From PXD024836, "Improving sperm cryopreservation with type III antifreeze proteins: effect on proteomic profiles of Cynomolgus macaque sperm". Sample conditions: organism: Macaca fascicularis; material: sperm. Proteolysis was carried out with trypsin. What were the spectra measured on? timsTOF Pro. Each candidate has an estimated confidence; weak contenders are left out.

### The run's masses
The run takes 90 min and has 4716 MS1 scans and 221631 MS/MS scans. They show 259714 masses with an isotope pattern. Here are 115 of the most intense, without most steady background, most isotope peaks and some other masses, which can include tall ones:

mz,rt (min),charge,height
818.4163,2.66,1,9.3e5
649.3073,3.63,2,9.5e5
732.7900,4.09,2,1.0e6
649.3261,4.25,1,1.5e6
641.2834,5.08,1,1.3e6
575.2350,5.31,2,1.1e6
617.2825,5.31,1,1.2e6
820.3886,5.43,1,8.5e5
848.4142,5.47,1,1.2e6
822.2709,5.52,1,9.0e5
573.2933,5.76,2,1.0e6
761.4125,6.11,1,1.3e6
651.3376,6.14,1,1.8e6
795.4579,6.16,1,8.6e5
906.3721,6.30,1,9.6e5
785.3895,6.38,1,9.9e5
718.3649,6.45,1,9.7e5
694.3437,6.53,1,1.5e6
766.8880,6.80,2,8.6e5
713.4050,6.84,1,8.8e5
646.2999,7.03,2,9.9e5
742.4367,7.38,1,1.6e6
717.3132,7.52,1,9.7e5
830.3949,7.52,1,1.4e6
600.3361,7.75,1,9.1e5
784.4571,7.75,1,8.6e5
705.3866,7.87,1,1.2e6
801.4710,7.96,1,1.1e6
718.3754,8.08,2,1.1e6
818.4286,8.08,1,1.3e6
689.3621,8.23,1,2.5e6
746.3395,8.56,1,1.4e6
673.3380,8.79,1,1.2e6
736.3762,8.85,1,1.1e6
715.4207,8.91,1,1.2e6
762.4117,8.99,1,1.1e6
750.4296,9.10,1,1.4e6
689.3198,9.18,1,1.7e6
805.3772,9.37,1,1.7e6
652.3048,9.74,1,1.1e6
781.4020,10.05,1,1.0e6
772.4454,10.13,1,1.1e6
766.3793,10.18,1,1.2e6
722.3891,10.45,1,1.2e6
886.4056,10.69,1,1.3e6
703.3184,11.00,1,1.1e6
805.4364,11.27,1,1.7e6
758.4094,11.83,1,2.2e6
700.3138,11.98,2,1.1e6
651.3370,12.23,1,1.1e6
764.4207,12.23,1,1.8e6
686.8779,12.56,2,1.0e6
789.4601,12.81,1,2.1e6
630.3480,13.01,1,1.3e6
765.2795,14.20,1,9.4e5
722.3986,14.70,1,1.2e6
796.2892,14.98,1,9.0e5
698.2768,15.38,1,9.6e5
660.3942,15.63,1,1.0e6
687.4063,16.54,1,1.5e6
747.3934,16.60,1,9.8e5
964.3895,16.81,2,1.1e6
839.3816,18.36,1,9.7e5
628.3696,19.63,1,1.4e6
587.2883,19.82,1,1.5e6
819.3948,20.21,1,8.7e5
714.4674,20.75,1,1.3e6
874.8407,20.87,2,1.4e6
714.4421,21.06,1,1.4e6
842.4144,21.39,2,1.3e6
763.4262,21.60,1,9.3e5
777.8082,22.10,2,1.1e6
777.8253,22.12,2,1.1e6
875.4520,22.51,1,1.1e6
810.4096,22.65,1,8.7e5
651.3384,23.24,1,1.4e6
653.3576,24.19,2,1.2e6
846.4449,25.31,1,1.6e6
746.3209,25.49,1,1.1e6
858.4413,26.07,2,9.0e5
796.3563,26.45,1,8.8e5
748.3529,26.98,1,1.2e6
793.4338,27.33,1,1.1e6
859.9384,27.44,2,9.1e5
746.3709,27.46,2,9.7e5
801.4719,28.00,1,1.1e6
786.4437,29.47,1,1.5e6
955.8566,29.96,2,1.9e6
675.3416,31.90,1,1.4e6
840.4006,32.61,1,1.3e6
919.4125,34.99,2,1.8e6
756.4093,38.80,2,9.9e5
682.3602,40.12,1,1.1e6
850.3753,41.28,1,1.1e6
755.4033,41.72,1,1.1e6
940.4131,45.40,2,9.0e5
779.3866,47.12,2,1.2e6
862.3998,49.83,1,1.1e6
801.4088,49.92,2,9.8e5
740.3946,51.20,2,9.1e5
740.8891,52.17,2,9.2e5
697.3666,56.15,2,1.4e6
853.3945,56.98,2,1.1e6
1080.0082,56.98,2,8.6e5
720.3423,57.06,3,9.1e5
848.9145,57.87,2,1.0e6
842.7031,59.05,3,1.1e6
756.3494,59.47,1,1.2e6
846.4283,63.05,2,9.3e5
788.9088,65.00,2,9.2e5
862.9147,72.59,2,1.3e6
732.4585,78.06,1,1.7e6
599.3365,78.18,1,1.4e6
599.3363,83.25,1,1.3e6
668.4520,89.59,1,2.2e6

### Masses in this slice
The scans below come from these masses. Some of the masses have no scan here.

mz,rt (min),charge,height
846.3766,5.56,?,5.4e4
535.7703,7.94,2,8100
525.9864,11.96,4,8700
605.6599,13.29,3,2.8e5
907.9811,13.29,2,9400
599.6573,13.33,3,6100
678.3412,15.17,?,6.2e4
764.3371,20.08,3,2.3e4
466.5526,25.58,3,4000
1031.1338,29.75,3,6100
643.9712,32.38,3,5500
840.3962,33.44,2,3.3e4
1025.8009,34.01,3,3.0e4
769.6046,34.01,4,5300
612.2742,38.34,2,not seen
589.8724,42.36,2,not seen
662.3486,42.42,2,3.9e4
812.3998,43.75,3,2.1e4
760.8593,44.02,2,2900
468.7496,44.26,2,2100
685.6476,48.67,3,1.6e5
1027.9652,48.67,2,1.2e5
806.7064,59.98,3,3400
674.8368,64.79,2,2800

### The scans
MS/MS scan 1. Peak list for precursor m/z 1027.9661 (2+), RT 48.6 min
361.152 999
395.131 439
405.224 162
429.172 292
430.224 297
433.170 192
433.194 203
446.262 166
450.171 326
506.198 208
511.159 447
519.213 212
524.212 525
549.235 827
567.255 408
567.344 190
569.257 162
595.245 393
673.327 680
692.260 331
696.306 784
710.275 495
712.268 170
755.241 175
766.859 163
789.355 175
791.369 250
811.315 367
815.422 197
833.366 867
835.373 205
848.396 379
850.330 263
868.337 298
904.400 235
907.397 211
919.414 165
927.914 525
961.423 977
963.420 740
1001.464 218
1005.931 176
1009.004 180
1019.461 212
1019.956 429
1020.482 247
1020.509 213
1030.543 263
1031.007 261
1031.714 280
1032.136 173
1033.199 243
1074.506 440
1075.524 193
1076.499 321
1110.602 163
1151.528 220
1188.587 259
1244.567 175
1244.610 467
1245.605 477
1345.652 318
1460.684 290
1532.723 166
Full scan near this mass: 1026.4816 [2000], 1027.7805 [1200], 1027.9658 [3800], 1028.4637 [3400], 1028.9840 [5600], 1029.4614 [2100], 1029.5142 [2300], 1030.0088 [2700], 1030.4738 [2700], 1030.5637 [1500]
Shortlist:
  SIC(cam)YADTGLLGAHFVC(cam)DR (confident, 99%)
Identified fragments: b3 (361.152); internal C(cam)YA (395.131); y3 (450.171); b4-18 (506.198); b4 (524.212); y4 (549.235); a5 (567.255); b5 (595.245); y12^2 (673.327); b6-18 (692.260); y5 (696.306); b6 (710.275); b7 (811.315); y6 (833.366); b8-18 (850.330); b8 (868.337); y7 (904.400); y16^2 (927.914); y8 (961.423); b9-18 (963.420); parent-17^2 (1019.461); parent-17^2 isotope (1019.956); y9 (1074.506); b10-18 (1076.499); b11 (1151.528); y11 (1244.610); y11 isotope (1245.605); y12 (1345.652); y13 (1460.684)

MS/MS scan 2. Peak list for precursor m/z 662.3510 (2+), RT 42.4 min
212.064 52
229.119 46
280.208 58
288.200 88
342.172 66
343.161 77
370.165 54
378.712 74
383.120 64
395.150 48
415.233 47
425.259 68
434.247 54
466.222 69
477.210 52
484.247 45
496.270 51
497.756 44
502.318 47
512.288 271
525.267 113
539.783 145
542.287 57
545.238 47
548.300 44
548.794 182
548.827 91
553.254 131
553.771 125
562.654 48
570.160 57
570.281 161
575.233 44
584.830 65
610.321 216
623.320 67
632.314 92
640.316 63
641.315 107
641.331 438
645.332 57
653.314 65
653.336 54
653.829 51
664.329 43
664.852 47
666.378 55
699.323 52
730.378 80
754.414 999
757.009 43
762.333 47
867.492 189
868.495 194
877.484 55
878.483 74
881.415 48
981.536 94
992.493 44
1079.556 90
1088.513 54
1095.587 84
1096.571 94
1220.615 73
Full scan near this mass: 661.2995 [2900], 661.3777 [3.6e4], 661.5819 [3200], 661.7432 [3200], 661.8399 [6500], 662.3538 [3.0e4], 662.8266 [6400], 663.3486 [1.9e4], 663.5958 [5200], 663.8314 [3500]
Shortlist:
  DLNNLLESHLR (confident, 99%)
Identified fragments: b2 (229.119); y2 (288.200); internal LNN (342.172); b3 (343.161); y3 (425.259); y7^2 (434.247); y4 (512.288); y9-17^2 (539.783); a5 (542.287); y9^2 (548.300); b5-17 (553.254); b5 (570.281); y5-18 (623.320); y5 (641.331); parent-18^2 (653.336); parent-17^2 (653.829); y6 (754.414); y7 (867.492); y7 isotope (868.495); b8-18 (881.415); y8 (981.536); y9 (1095.587)

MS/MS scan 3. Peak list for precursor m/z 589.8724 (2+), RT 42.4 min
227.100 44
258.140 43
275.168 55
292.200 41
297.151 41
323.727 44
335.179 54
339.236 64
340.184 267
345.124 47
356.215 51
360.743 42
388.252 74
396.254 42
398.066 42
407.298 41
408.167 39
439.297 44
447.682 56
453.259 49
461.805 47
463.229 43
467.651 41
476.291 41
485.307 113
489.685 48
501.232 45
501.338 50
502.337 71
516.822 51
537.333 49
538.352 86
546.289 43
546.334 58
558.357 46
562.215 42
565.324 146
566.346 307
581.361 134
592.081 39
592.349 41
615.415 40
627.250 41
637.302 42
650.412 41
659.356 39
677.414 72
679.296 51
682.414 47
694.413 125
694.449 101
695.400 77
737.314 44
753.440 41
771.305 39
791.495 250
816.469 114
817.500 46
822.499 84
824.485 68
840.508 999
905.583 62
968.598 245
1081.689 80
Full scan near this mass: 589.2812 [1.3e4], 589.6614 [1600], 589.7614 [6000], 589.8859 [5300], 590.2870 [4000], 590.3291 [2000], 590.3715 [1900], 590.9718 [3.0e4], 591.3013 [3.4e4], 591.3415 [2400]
Shortlist:
  PLKPEIILQK (confident, 99%)
Identified fragments: internal PE (227.100); y2-17 (258.140); y2 (275.168); b3 (339.236); internal PEI (340.184); internal EII (356.215); y3 (388.252); b7^2 (396.254); y8-17^2 (476.291); y4 (501.338); b9^2 (516.822); a5 (537.333); b5 (565.324); internal PEIIL (566.346); parent-17^2 (581.361); b7 (791.495); y7-18 (822.499); y7 (840.508); y8 (968.598); y9 (1081.689)

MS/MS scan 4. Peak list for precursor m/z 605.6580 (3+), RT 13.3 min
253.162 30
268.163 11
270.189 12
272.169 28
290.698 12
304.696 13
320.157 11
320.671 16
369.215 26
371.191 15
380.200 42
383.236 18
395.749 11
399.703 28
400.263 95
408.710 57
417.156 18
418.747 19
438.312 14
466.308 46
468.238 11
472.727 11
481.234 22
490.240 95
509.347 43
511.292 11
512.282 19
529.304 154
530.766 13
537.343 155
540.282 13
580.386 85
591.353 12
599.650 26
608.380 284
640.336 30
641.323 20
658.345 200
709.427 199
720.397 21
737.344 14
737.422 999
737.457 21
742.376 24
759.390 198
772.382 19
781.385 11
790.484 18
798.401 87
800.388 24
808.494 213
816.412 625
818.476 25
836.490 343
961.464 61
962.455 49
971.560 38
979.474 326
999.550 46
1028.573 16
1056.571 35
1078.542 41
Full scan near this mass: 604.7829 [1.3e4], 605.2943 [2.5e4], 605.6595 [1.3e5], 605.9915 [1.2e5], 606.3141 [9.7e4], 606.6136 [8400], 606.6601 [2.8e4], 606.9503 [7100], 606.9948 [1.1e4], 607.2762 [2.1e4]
Shortlist:
  LRPVAAEVYGTEEKPR (confident, 99%)
Identified fragments: b2-17 (253.162); internal PVA (268.163); b2 (270.189); y2 (272.169); b6^2 (304.696); internal VYG (320.157); y5-18^2 (320.671); b7^2 (369.215); y6-18^2 (371.191); y6^2 (380.200); y3-17 (383.236); y7-18^2 (399.703); y3 (400.263); y7^2 (408.710); internal GTEE (417.156); b8^2 (418.747); a4 (438.312); b4 (466.308); internal PVAAE (468.238); y8-18^2 (481.234); y8^2 (490.240); a5 (509.347); y4-18 (511.292); y4-17 (512.282); y4 (529.304); y9-18^2 (530.766); b5 (537.343); a6 (580.386); b6-17 (591.353); parent-18^3 (599.650); b6 (608.380); y5-18 (640.336); y5-17 (641.323); y5 (658.345); a7 (709.427); b7-17 (720.397); b7 (737.422); y6 (759.390); y7-18 (798.401); a8 (808.494); y7 (816.412); b8-18 (818.476); b8 (836.490); y8-18 (961.464); y8-17 (962.455); a9 (971.560); y8 (979.474); b9 (999.550); a10 (1028.573); b10 (1056.571); y9 (1078.542)

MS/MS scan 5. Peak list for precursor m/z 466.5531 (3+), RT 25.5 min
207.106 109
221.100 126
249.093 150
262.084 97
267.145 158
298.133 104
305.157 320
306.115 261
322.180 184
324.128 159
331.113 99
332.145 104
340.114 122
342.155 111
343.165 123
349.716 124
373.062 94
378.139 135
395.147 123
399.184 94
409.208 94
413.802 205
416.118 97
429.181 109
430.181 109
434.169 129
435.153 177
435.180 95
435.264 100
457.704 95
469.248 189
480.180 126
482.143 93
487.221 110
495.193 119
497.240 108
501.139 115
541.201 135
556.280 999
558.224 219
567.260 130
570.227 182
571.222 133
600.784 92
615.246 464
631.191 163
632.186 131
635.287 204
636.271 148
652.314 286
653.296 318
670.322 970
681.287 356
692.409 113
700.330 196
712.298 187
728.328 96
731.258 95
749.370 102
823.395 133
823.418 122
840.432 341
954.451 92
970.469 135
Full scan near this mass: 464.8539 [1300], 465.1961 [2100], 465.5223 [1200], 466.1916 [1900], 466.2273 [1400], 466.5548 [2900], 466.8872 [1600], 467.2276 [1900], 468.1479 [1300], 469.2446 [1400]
Shortlist:
  YQHEGINSFFR (confident, 99%)
Identified fragments: y2-17 (305.157); internal HEG-18 (306.115); y2 (322.180); internal HEG (324.128); b3 (429.181); y3 (469.248); b4-17 (541.201); y4 (556.280); b4 (558.224); b5 (615.246); y5-18 (652.314); y5-17 (653.296); y5 (670.322); a6 (700.330); b6 (728.328); y7-17 (823.395); y7 (840.432)

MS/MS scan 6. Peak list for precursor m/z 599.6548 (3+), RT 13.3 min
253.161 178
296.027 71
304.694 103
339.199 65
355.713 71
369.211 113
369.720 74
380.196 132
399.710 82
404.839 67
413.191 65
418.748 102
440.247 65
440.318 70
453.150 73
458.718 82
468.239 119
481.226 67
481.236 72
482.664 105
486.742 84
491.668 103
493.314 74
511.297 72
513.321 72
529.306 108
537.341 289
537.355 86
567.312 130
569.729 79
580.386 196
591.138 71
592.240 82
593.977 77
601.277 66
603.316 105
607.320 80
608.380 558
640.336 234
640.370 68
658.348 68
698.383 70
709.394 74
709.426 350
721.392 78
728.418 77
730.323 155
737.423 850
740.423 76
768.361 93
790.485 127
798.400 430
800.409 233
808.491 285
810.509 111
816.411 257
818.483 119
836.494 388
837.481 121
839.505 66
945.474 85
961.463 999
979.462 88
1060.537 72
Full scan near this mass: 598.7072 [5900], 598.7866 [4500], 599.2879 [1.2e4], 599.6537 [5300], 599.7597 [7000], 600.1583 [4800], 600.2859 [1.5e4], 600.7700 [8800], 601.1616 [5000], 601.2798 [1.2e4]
Shortlist: no reliable match

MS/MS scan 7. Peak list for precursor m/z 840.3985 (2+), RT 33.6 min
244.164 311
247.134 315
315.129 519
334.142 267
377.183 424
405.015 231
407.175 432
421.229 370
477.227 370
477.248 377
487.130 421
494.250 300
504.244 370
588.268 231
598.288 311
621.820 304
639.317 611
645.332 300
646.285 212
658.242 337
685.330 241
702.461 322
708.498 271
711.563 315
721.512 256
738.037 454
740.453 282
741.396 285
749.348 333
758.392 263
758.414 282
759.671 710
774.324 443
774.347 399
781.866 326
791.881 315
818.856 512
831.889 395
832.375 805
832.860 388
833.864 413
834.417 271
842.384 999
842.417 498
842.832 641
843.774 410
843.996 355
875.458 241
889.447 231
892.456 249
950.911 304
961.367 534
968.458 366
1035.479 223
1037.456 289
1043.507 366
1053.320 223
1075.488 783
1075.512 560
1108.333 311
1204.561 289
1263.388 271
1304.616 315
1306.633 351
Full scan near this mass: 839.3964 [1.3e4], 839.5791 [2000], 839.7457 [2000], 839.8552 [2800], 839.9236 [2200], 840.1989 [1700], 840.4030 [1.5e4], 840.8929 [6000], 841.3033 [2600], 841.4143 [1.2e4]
Shortlist:
  FVETQGEMINNIER (fairly confident, 90%)
Identified fragments: b4 (477.227); b5-17 (588.268); y5 (645.332); y6-17 (741.396); y6 (758.414); b7-17 (774.324); parent-17^2 (831.889); y7 (889.447); b9 (1035.479); y9 (1075.512); y11 (1304.616)

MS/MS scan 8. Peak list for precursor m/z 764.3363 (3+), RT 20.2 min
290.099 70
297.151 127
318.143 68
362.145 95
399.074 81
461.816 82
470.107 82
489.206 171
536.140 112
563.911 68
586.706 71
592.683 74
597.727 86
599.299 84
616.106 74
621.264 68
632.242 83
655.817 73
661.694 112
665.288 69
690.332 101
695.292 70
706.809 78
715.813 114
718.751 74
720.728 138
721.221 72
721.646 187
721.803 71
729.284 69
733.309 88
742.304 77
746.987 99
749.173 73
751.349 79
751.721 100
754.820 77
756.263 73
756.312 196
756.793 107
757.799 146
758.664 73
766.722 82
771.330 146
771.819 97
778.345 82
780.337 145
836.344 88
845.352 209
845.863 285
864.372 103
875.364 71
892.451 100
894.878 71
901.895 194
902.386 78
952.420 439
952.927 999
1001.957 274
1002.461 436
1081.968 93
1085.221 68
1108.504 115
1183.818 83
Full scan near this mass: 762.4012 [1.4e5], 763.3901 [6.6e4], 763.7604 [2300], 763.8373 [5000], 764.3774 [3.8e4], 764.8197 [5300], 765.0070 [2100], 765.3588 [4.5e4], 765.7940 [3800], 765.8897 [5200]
Shortlist:
  GAC(cam)VTLMQGHEGSVSSC(cam)HFAR (fairly confident, 90%)
Identified fragments: b5 (489.206); b12^2 (621.264); y13-18^2 (706.809); y13^2 (715.813); y19^3 (721.646); parent-17^3 (758.664); y14-17^2 (771.330); y15-18^2 (836.344); y15^2 (845.352); y7 (864.372); y16^2 (901.895); y17^2 (952.420); y18^2 (1001.957); y18^2 isotope (1002.461); y19^2 (1081.968); y20-18^2 (1108.504)

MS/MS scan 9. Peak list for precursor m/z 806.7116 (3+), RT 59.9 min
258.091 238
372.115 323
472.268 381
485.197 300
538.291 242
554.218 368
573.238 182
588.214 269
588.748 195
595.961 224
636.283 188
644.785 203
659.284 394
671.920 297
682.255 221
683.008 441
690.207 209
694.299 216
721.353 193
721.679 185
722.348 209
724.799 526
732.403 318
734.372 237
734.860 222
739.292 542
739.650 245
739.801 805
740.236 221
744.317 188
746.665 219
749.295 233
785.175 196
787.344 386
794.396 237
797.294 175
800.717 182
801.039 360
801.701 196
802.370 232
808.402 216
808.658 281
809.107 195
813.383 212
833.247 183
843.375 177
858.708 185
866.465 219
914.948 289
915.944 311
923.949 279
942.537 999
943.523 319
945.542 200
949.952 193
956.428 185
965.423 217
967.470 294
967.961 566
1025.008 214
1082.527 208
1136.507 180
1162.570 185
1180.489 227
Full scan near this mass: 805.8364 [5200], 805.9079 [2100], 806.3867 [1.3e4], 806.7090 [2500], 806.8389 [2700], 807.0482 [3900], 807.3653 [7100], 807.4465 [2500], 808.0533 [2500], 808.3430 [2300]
Shortlist:
  C(pyrocam)LDLSQNHLDHC(cam)PLQIC(cam)ALK (tentative, 40%)
  something else (tentative, 60%)
Identified fragments: b3 (372.115); b4 (485.197); b5-18 (554.218); y17^3 (683.008); y18^3 (721.353); y6 (732.403); y12^2 (734.372); y13-17^2 (794.396); b7-17 (797.294); parent-18^3 (800.717); parent-17^3 (801.039); y15-18^2 (914.948); y15^2 (923.949); y8 (942.537); y16^2 (967.470); b19^2 (1136.507)

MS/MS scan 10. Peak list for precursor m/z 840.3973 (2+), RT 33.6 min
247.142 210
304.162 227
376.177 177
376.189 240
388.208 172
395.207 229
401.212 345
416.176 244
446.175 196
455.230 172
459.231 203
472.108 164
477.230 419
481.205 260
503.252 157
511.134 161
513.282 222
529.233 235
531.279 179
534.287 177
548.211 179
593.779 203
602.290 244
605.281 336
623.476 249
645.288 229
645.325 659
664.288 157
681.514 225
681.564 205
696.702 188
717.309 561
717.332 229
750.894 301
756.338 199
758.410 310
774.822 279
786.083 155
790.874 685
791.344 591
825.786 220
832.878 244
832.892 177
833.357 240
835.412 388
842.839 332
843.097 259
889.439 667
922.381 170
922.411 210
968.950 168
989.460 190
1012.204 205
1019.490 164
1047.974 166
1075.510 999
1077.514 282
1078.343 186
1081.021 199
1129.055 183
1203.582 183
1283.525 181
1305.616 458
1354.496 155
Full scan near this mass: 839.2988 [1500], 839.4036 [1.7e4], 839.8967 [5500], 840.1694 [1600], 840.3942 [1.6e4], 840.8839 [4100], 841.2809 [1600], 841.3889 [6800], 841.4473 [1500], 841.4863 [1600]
The same precursor as scan 7 and at about the same time. The peaks in common include scan 7's b4, y5, y6, y7 and y9.
Shortlist:
  FVETQGEMINNIER (confident, 99%)
Identified fragments: b2 (247.142); y2 (304.162); b3 (376.189); internal ETQG (416.176); b4-18 (459.231); b4 (477.230); y4-18 (513.282); y4 (531.279); y10-17^2 (593.779); y10^2 (602.290); b5 (605.281); b6-17 (645.288); y5 (645.325); y12^2 (717.332); y6 (758.410); b7 (791.344); y7 (889.439); b8 (922.411); y9 (1075.510); y10 (1203.582)

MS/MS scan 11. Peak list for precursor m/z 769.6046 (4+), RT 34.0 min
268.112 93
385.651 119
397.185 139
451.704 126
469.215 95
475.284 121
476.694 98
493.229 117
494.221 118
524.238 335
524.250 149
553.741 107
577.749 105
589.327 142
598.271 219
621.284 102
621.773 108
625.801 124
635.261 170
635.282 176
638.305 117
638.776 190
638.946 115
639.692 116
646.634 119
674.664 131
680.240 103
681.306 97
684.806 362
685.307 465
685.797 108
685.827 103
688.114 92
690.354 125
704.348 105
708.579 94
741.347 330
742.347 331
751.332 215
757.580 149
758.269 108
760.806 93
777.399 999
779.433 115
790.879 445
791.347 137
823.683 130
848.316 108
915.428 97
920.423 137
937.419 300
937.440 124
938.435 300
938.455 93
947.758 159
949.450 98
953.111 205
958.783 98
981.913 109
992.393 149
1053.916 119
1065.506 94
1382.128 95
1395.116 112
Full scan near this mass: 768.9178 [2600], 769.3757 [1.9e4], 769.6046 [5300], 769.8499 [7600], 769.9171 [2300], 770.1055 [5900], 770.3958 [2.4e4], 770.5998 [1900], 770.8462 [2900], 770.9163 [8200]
Shortlist:
  AMPQNYQDSLGHEVIVNNQC(cam)STNSLQK (tentative, 60%)
  something else (tentative, 40%)
Identified fragments: y8^2 (469.215); y4 (475.284); b5-18 (524.238); y9-18^2 (524.250); y5 (589.327); y11-17^2 (638.776); y7 (777.399); y8-17 (920.423); y8 (937.440); y9 (1065.506)

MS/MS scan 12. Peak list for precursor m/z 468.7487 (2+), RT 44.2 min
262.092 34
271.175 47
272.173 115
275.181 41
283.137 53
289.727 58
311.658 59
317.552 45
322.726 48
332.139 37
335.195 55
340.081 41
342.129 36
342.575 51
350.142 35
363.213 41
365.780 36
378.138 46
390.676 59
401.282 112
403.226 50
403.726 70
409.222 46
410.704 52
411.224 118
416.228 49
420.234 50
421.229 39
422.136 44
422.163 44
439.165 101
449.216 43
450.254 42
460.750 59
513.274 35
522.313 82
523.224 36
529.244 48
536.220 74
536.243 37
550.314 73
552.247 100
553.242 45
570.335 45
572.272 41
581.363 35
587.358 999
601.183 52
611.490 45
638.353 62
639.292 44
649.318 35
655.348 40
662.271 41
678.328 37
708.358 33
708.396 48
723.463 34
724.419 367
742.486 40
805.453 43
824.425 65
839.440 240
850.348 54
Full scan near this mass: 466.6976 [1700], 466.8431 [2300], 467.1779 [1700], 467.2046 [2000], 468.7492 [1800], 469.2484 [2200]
Shortlist:
  PDHWILR (confident, 98%)
Identified fragments: y2-17 (271.175); b3-18 (332.139); b3 (350.142); y3 (401.282); y6-18^2 (411.224); y6^2 (420.234); internal DHW (439.165); b4 (536.220); internal DHWI (552.247); y4-17 (570.335); y4 (587.358); y5 (724.419); y6 (839.440)

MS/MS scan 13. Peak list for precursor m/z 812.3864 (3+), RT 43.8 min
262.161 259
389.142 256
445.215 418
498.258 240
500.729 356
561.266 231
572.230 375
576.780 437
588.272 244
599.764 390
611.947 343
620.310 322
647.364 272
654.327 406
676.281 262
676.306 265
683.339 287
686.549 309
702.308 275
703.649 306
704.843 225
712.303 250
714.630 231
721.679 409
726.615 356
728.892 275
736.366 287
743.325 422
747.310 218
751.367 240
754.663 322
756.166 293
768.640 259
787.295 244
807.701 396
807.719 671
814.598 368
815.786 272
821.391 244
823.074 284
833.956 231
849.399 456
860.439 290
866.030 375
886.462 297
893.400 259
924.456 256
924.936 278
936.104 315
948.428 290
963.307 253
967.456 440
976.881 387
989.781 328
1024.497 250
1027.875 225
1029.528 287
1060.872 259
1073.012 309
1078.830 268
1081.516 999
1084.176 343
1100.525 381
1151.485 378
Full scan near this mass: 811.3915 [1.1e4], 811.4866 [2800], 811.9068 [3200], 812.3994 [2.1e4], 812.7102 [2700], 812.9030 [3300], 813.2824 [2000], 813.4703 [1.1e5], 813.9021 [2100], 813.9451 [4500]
Shortlist:
  C(cam)LDLSQNHLDHC(cam)PLQIC(cam)ALK (fairly confident, 90%)
Identified fragments: b3 (389.142); y10^2 (620.310); b12^2 (747.310); y16^2 (967.456); y18^2 (1081.516)

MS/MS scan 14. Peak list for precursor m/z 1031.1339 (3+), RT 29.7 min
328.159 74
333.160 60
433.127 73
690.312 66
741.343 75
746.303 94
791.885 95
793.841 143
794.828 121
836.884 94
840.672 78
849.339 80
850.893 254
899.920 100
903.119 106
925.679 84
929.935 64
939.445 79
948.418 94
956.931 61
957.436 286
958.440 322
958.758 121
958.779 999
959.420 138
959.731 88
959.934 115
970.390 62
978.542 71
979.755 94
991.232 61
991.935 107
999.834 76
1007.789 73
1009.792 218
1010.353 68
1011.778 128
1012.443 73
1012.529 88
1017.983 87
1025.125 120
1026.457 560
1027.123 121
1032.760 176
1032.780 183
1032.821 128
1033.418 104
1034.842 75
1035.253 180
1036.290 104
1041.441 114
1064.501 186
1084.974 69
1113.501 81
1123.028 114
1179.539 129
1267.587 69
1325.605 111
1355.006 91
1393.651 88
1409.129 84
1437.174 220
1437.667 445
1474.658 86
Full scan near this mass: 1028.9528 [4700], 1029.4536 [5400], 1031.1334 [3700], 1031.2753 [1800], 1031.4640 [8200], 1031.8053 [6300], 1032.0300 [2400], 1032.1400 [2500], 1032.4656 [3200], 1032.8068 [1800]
Shortlist:
  AM(ox)PQNYQDSLGHEVIVNNQC(cam)STNSLQK (tentative, 50%)
  something else (tentative, 50%)
Identified fragments: b14^2 (793.841); b7 (849.339); b16^2 (899.920); b17-17^2 (948.418); b17^2 (956.931); parent-18^3 (1025.125); b9-18 (1033.418); y19^2 (1064.501); y20-17^2 (1113.501); y10 (1179.539); y22^2 (1267.587); b25^2 (1409.129); y25^2 (1437.174); y25^2 isotope (1437.667)

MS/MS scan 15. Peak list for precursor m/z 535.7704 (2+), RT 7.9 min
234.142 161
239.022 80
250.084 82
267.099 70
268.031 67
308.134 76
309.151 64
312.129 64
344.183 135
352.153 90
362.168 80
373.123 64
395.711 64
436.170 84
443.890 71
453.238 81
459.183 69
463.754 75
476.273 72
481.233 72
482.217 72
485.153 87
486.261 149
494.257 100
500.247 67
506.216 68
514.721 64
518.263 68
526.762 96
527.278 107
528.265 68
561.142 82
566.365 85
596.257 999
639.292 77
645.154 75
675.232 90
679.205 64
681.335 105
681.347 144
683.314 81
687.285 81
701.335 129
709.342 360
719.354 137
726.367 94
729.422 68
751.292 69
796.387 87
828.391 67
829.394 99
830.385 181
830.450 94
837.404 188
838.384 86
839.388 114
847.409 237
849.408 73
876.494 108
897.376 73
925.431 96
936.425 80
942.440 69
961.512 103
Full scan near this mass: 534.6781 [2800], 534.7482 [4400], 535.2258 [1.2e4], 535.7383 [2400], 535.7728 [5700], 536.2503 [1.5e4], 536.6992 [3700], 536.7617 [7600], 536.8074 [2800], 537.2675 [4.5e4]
Shortlist: no peptide assigned

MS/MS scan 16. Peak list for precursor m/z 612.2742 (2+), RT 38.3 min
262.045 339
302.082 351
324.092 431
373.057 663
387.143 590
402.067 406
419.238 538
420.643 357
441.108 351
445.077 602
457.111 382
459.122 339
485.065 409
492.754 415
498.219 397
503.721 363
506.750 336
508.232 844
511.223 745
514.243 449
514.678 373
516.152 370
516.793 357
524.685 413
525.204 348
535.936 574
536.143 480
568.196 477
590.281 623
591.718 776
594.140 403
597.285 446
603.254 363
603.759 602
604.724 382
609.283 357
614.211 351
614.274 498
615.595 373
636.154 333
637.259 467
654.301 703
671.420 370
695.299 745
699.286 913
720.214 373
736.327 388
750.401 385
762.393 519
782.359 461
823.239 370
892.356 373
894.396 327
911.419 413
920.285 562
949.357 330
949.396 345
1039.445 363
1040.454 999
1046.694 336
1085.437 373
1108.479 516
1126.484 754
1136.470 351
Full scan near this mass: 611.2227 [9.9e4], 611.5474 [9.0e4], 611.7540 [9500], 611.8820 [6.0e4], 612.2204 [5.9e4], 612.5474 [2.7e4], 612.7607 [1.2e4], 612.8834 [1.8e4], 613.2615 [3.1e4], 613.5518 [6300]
Shortlist:
  PSQEQEYSQK (confident, 99%)
Identified fragments: y4-17 (508.232); y8-18^2 (511.223); parent-17^2 (603.759); y5 (654.301); b6 (699.286); y6 (782.359); y8 (1039.445); y9-18 (1108.479); y9 (1126.484)

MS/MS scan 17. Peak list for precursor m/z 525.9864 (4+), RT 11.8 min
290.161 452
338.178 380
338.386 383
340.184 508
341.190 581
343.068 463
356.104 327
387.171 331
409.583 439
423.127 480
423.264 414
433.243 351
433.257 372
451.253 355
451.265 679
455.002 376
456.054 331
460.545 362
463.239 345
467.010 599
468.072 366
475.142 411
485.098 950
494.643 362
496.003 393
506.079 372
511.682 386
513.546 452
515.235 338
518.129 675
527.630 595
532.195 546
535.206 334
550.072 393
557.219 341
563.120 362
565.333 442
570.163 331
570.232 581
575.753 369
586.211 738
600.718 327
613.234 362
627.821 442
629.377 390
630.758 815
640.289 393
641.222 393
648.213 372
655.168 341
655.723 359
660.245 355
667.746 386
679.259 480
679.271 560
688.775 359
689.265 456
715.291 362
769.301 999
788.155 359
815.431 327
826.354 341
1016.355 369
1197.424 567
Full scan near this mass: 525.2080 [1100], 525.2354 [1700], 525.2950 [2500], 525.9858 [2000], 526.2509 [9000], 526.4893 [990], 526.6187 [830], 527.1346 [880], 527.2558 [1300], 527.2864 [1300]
Shortlist: no reliable match

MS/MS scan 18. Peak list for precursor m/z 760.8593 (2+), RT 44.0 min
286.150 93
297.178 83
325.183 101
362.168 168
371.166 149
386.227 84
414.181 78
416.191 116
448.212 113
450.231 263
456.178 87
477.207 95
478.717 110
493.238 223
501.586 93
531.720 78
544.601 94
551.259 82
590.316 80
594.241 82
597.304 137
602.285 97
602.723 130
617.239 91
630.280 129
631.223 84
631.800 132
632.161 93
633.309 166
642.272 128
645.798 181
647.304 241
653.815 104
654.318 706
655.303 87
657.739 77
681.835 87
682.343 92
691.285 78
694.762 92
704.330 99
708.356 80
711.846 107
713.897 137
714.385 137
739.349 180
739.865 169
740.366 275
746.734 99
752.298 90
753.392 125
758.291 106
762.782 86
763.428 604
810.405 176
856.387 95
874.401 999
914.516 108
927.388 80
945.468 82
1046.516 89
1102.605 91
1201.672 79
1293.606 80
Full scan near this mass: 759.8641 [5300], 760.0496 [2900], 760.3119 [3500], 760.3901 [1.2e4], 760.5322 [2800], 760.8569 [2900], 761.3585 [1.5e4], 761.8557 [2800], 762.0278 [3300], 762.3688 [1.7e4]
Shortlist:
  DVFNK(carb)GYGFGM(ox)VK (fairly confident, 90%)
Identified fragments: b3 (362.168); y4 (450.231); y5 (597.304); b5-17 (630.280); b5 (647.304); y11^2 (653.815); y6 (654.318); b6 (704.330); y8-64 (810.405); y8 (874.401)

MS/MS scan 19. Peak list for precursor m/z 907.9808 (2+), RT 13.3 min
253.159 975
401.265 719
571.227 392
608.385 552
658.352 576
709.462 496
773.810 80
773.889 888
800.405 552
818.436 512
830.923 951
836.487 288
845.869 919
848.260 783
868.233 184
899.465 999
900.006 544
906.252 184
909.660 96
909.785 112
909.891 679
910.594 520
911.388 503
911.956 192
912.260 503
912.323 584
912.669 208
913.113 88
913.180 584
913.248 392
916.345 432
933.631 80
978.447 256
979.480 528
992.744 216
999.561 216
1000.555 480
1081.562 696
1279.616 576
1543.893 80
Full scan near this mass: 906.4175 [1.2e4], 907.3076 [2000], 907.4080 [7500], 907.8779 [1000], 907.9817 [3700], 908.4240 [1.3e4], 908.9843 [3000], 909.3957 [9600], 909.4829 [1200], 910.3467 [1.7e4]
The same neutral mass as scan 4, in a different charge state and at about the same time. The peaks in common include scan 4's b6, b8, b9, y5 and y8.
Shortlist:
  LRPVAAEVYGTEEKPR (fairly confident, 90%)
Identified fragments: b6 (608.385); y5 (658.352); b8 (836.487); parent-17^2 (899.465); y8 (979.480); b9 (999.561)

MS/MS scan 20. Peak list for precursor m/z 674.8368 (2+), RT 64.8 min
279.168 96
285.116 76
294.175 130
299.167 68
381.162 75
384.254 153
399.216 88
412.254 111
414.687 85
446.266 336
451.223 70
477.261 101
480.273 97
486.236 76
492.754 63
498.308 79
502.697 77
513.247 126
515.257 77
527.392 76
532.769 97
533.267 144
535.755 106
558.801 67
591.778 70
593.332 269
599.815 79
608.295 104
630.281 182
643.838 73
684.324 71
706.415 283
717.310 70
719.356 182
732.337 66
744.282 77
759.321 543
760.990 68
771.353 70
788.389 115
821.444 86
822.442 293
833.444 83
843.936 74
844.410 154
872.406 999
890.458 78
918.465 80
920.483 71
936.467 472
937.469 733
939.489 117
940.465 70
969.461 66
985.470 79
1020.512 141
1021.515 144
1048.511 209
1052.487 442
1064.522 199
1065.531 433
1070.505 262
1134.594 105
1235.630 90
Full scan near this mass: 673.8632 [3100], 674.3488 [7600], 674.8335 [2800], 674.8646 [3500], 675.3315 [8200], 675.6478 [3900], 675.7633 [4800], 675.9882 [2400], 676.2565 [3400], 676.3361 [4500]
Shortlist:
  TYLDHEIPTLF (fairly confident, 95%)
Identified fragments: y2 (279.168); y4 (477.261); y8^2 (486.236); b9^2 (535.755); b5 (630.281); b6 (759.321); a7 (844.410); b7 (872.406); b8 (969.461); b9-18 (1052.487); b9 (1070.505)

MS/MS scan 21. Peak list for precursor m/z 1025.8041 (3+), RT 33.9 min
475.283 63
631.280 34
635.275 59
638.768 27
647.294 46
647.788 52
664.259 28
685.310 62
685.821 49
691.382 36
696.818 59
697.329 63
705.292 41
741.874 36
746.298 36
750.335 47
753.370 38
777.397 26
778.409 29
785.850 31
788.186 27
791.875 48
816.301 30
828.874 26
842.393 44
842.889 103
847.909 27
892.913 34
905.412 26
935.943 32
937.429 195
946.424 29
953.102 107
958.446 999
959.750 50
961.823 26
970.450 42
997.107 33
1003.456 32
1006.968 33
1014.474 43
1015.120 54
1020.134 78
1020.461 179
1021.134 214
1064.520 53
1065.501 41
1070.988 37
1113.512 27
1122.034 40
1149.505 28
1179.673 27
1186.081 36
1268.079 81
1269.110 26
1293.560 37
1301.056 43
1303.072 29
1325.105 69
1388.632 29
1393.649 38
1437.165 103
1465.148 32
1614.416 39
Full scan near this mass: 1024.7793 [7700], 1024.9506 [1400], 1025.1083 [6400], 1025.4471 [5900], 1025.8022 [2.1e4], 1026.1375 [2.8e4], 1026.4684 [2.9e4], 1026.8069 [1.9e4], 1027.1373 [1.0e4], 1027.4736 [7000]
Shortlist:
  AMPQNYQDSLGHEVIVNNQC(cam)STNSLQK (confident, 99%)
Identified fragments: y4 (475.283); internal PQNYQ (631.280); y11-17^2 (638.768); y11^2 (647.294); y12^2 (696.818); b6 (705.292); internal PQNYQD (746.298); y13^2 (753.370); y7 (777.397); b14^2 (785.850); b15^2 (842.393); y16^2 (935.943); y8 (937.429); y25^3 (958.446); parent-17^3 (1020.134); parent-17^3 isotope (1020.461); y19^2 (1064.520); y9 (1065.501); y20-17^2 (1113.512); y20^2 (1122.034); y21^2 (1186.081); y11 (1293.560); b23^2 (1301.056); y24^2 (1388.632); y25^2 (1437.165); b26^2 (1465.148)

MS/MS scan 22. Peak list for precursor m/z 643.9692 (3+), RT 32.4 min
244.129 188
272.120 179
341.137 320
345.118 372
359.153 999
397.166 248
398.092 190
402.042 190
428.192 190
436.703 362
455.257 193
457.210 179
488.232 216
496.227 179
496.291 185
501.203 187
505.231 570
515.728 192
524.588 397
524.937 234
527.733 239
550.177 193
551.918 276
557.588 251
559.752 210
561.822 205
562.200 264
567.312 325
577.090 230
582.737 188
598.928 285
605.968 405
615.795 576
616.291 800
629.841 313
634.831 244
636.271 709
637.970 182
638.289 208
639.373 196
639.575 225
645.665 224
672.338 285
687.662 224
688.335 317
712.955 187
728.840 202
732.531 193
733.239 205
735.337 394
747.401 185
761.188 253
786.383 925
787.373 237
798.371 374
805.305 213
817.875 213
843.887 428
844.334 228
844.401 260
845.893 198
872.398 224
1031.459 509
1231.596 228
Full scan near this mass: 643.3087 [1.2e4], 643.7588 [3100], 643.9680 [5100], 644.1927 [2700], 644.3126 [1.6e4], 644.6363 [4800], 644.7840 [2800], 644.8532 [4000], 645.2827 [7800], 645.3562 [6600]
Shortlist:
  DKDPMLLSGTHVMEGSGR (fairly confident, 90%)
Identified fragments: b2 (244.129); b3 (359.153); y8-17^2 (428.192); y8^2 (436.703); internal DPML (457.210); y5 (505.231); y15^3 (524.588); y12^2 (615.795); y12^2 isotope (616.291); y6 (636.271); parent-18^3 (637.970); parent-17^3 (638.289); y13^2 (672.338); y14-18^2 (728.840); y7 (735.337); y15^2 (786.383); y16^2 (843.887); y8 (872.398)

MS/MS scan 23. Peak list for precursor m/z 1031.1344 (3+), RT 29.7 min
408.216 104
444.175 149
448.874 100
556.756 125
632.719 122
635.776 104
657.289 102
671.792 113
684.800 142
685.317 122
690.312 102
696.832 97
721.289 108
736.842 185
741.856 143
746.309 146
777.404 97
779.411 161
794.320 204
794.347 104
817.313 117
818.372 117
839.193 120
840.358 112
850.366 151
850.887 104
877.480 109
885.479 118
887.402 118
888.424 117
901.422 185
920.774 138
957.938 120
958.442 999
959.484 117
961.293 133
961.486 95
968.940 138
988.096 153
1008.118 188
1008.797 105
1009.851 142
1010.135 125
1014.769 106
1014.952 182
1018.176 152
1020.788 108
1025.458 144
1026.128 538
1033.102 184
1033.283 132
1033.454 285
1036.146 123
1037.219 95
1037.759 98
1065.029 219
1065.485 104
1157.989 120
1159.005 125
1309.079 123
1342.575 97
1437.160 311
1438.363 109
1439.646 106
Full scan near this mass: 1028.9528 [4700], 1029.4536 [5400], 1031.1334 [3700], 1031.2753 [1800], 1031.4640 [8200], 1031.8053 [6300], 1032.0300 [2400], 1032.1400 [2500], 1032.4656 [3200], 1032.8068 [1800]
Relative to scan 21, this peptide measures about 15.99 Da heavier. The peaks in common include that scan's y7, y9, y12^2, y25^2 and y25^3. Shifted by that mass, divided by the ion's charge: scan 21's b6 to 721.289, b23^2 to 1309.079.
Shortlist:
  AM(ox)PQNYQDSLGHEVIVNNQC(cam)STNSLQK (tentative, 60%)
  something else (tentative, 40%)
Identified fragments: b6-64 (657.289); y12^2 (696.832); b6 (721.289); y7 (777.404); y25^3 (958.442); parent-17^3 (1025.458); y9 (1065.485); b20^2 (1157.989); b23^2 (1309.079); y25^2 (1437.160)

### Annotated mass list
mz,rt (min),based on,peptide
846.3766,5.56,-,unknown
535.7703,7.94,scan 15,unknown
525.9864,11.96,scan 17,unknown
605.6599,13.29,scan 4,LRPVAAEVYGTEEKPR
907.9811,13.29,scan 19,LRPVAAEVYGTEEKPR
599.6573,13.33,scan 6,unknown
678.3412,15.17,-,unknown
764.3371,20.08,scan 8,GAC(cam)VTLMQGHEGSVSSC(cam)HFAR
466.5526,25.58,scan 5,YQHEGINSFFR
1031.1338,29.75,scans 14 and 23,AM(ox)PQNYQDSLGHEVIVNNQC(cam)STNSLQK (uncertain)
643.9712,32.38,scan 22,DKDPMLLSGTHVMEGSGR
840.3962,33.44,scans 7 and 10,FVETQGEMINNIER
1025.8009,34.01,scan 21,AMPQNYQDSLGHEVIVNNQC(cam)STNSLQK
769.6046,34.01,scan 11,AMPQNYQDSLGHEVIVNNQC(cam)STNSLQK (uncertain)
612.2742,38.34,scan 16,PSQEQEYSQK
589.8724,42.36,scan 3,PLKPEIILQK
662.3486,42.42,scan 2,DLNNLLESHLR
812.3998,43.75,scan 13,C(cam)LDLSQNHLDHC(cam)PLQIC(cam)ALK
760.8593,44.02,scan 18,DVFNK(carb)GYGFGM(ox)VK
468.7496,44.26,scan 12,PDHWILR
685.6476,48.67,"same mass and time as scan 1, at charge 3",SIC(cam)YADTGLLGAHFVC(cam)DR
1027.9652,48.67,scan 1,SIC(cam)YADTGLLGAHFVC(cam)DR
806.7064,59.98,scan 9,C(pyrocam)LDLSQNHLDHC(cam)PLQIC(cam)ALK (only a guess)
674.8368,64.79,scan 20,TYLDHEIPTLF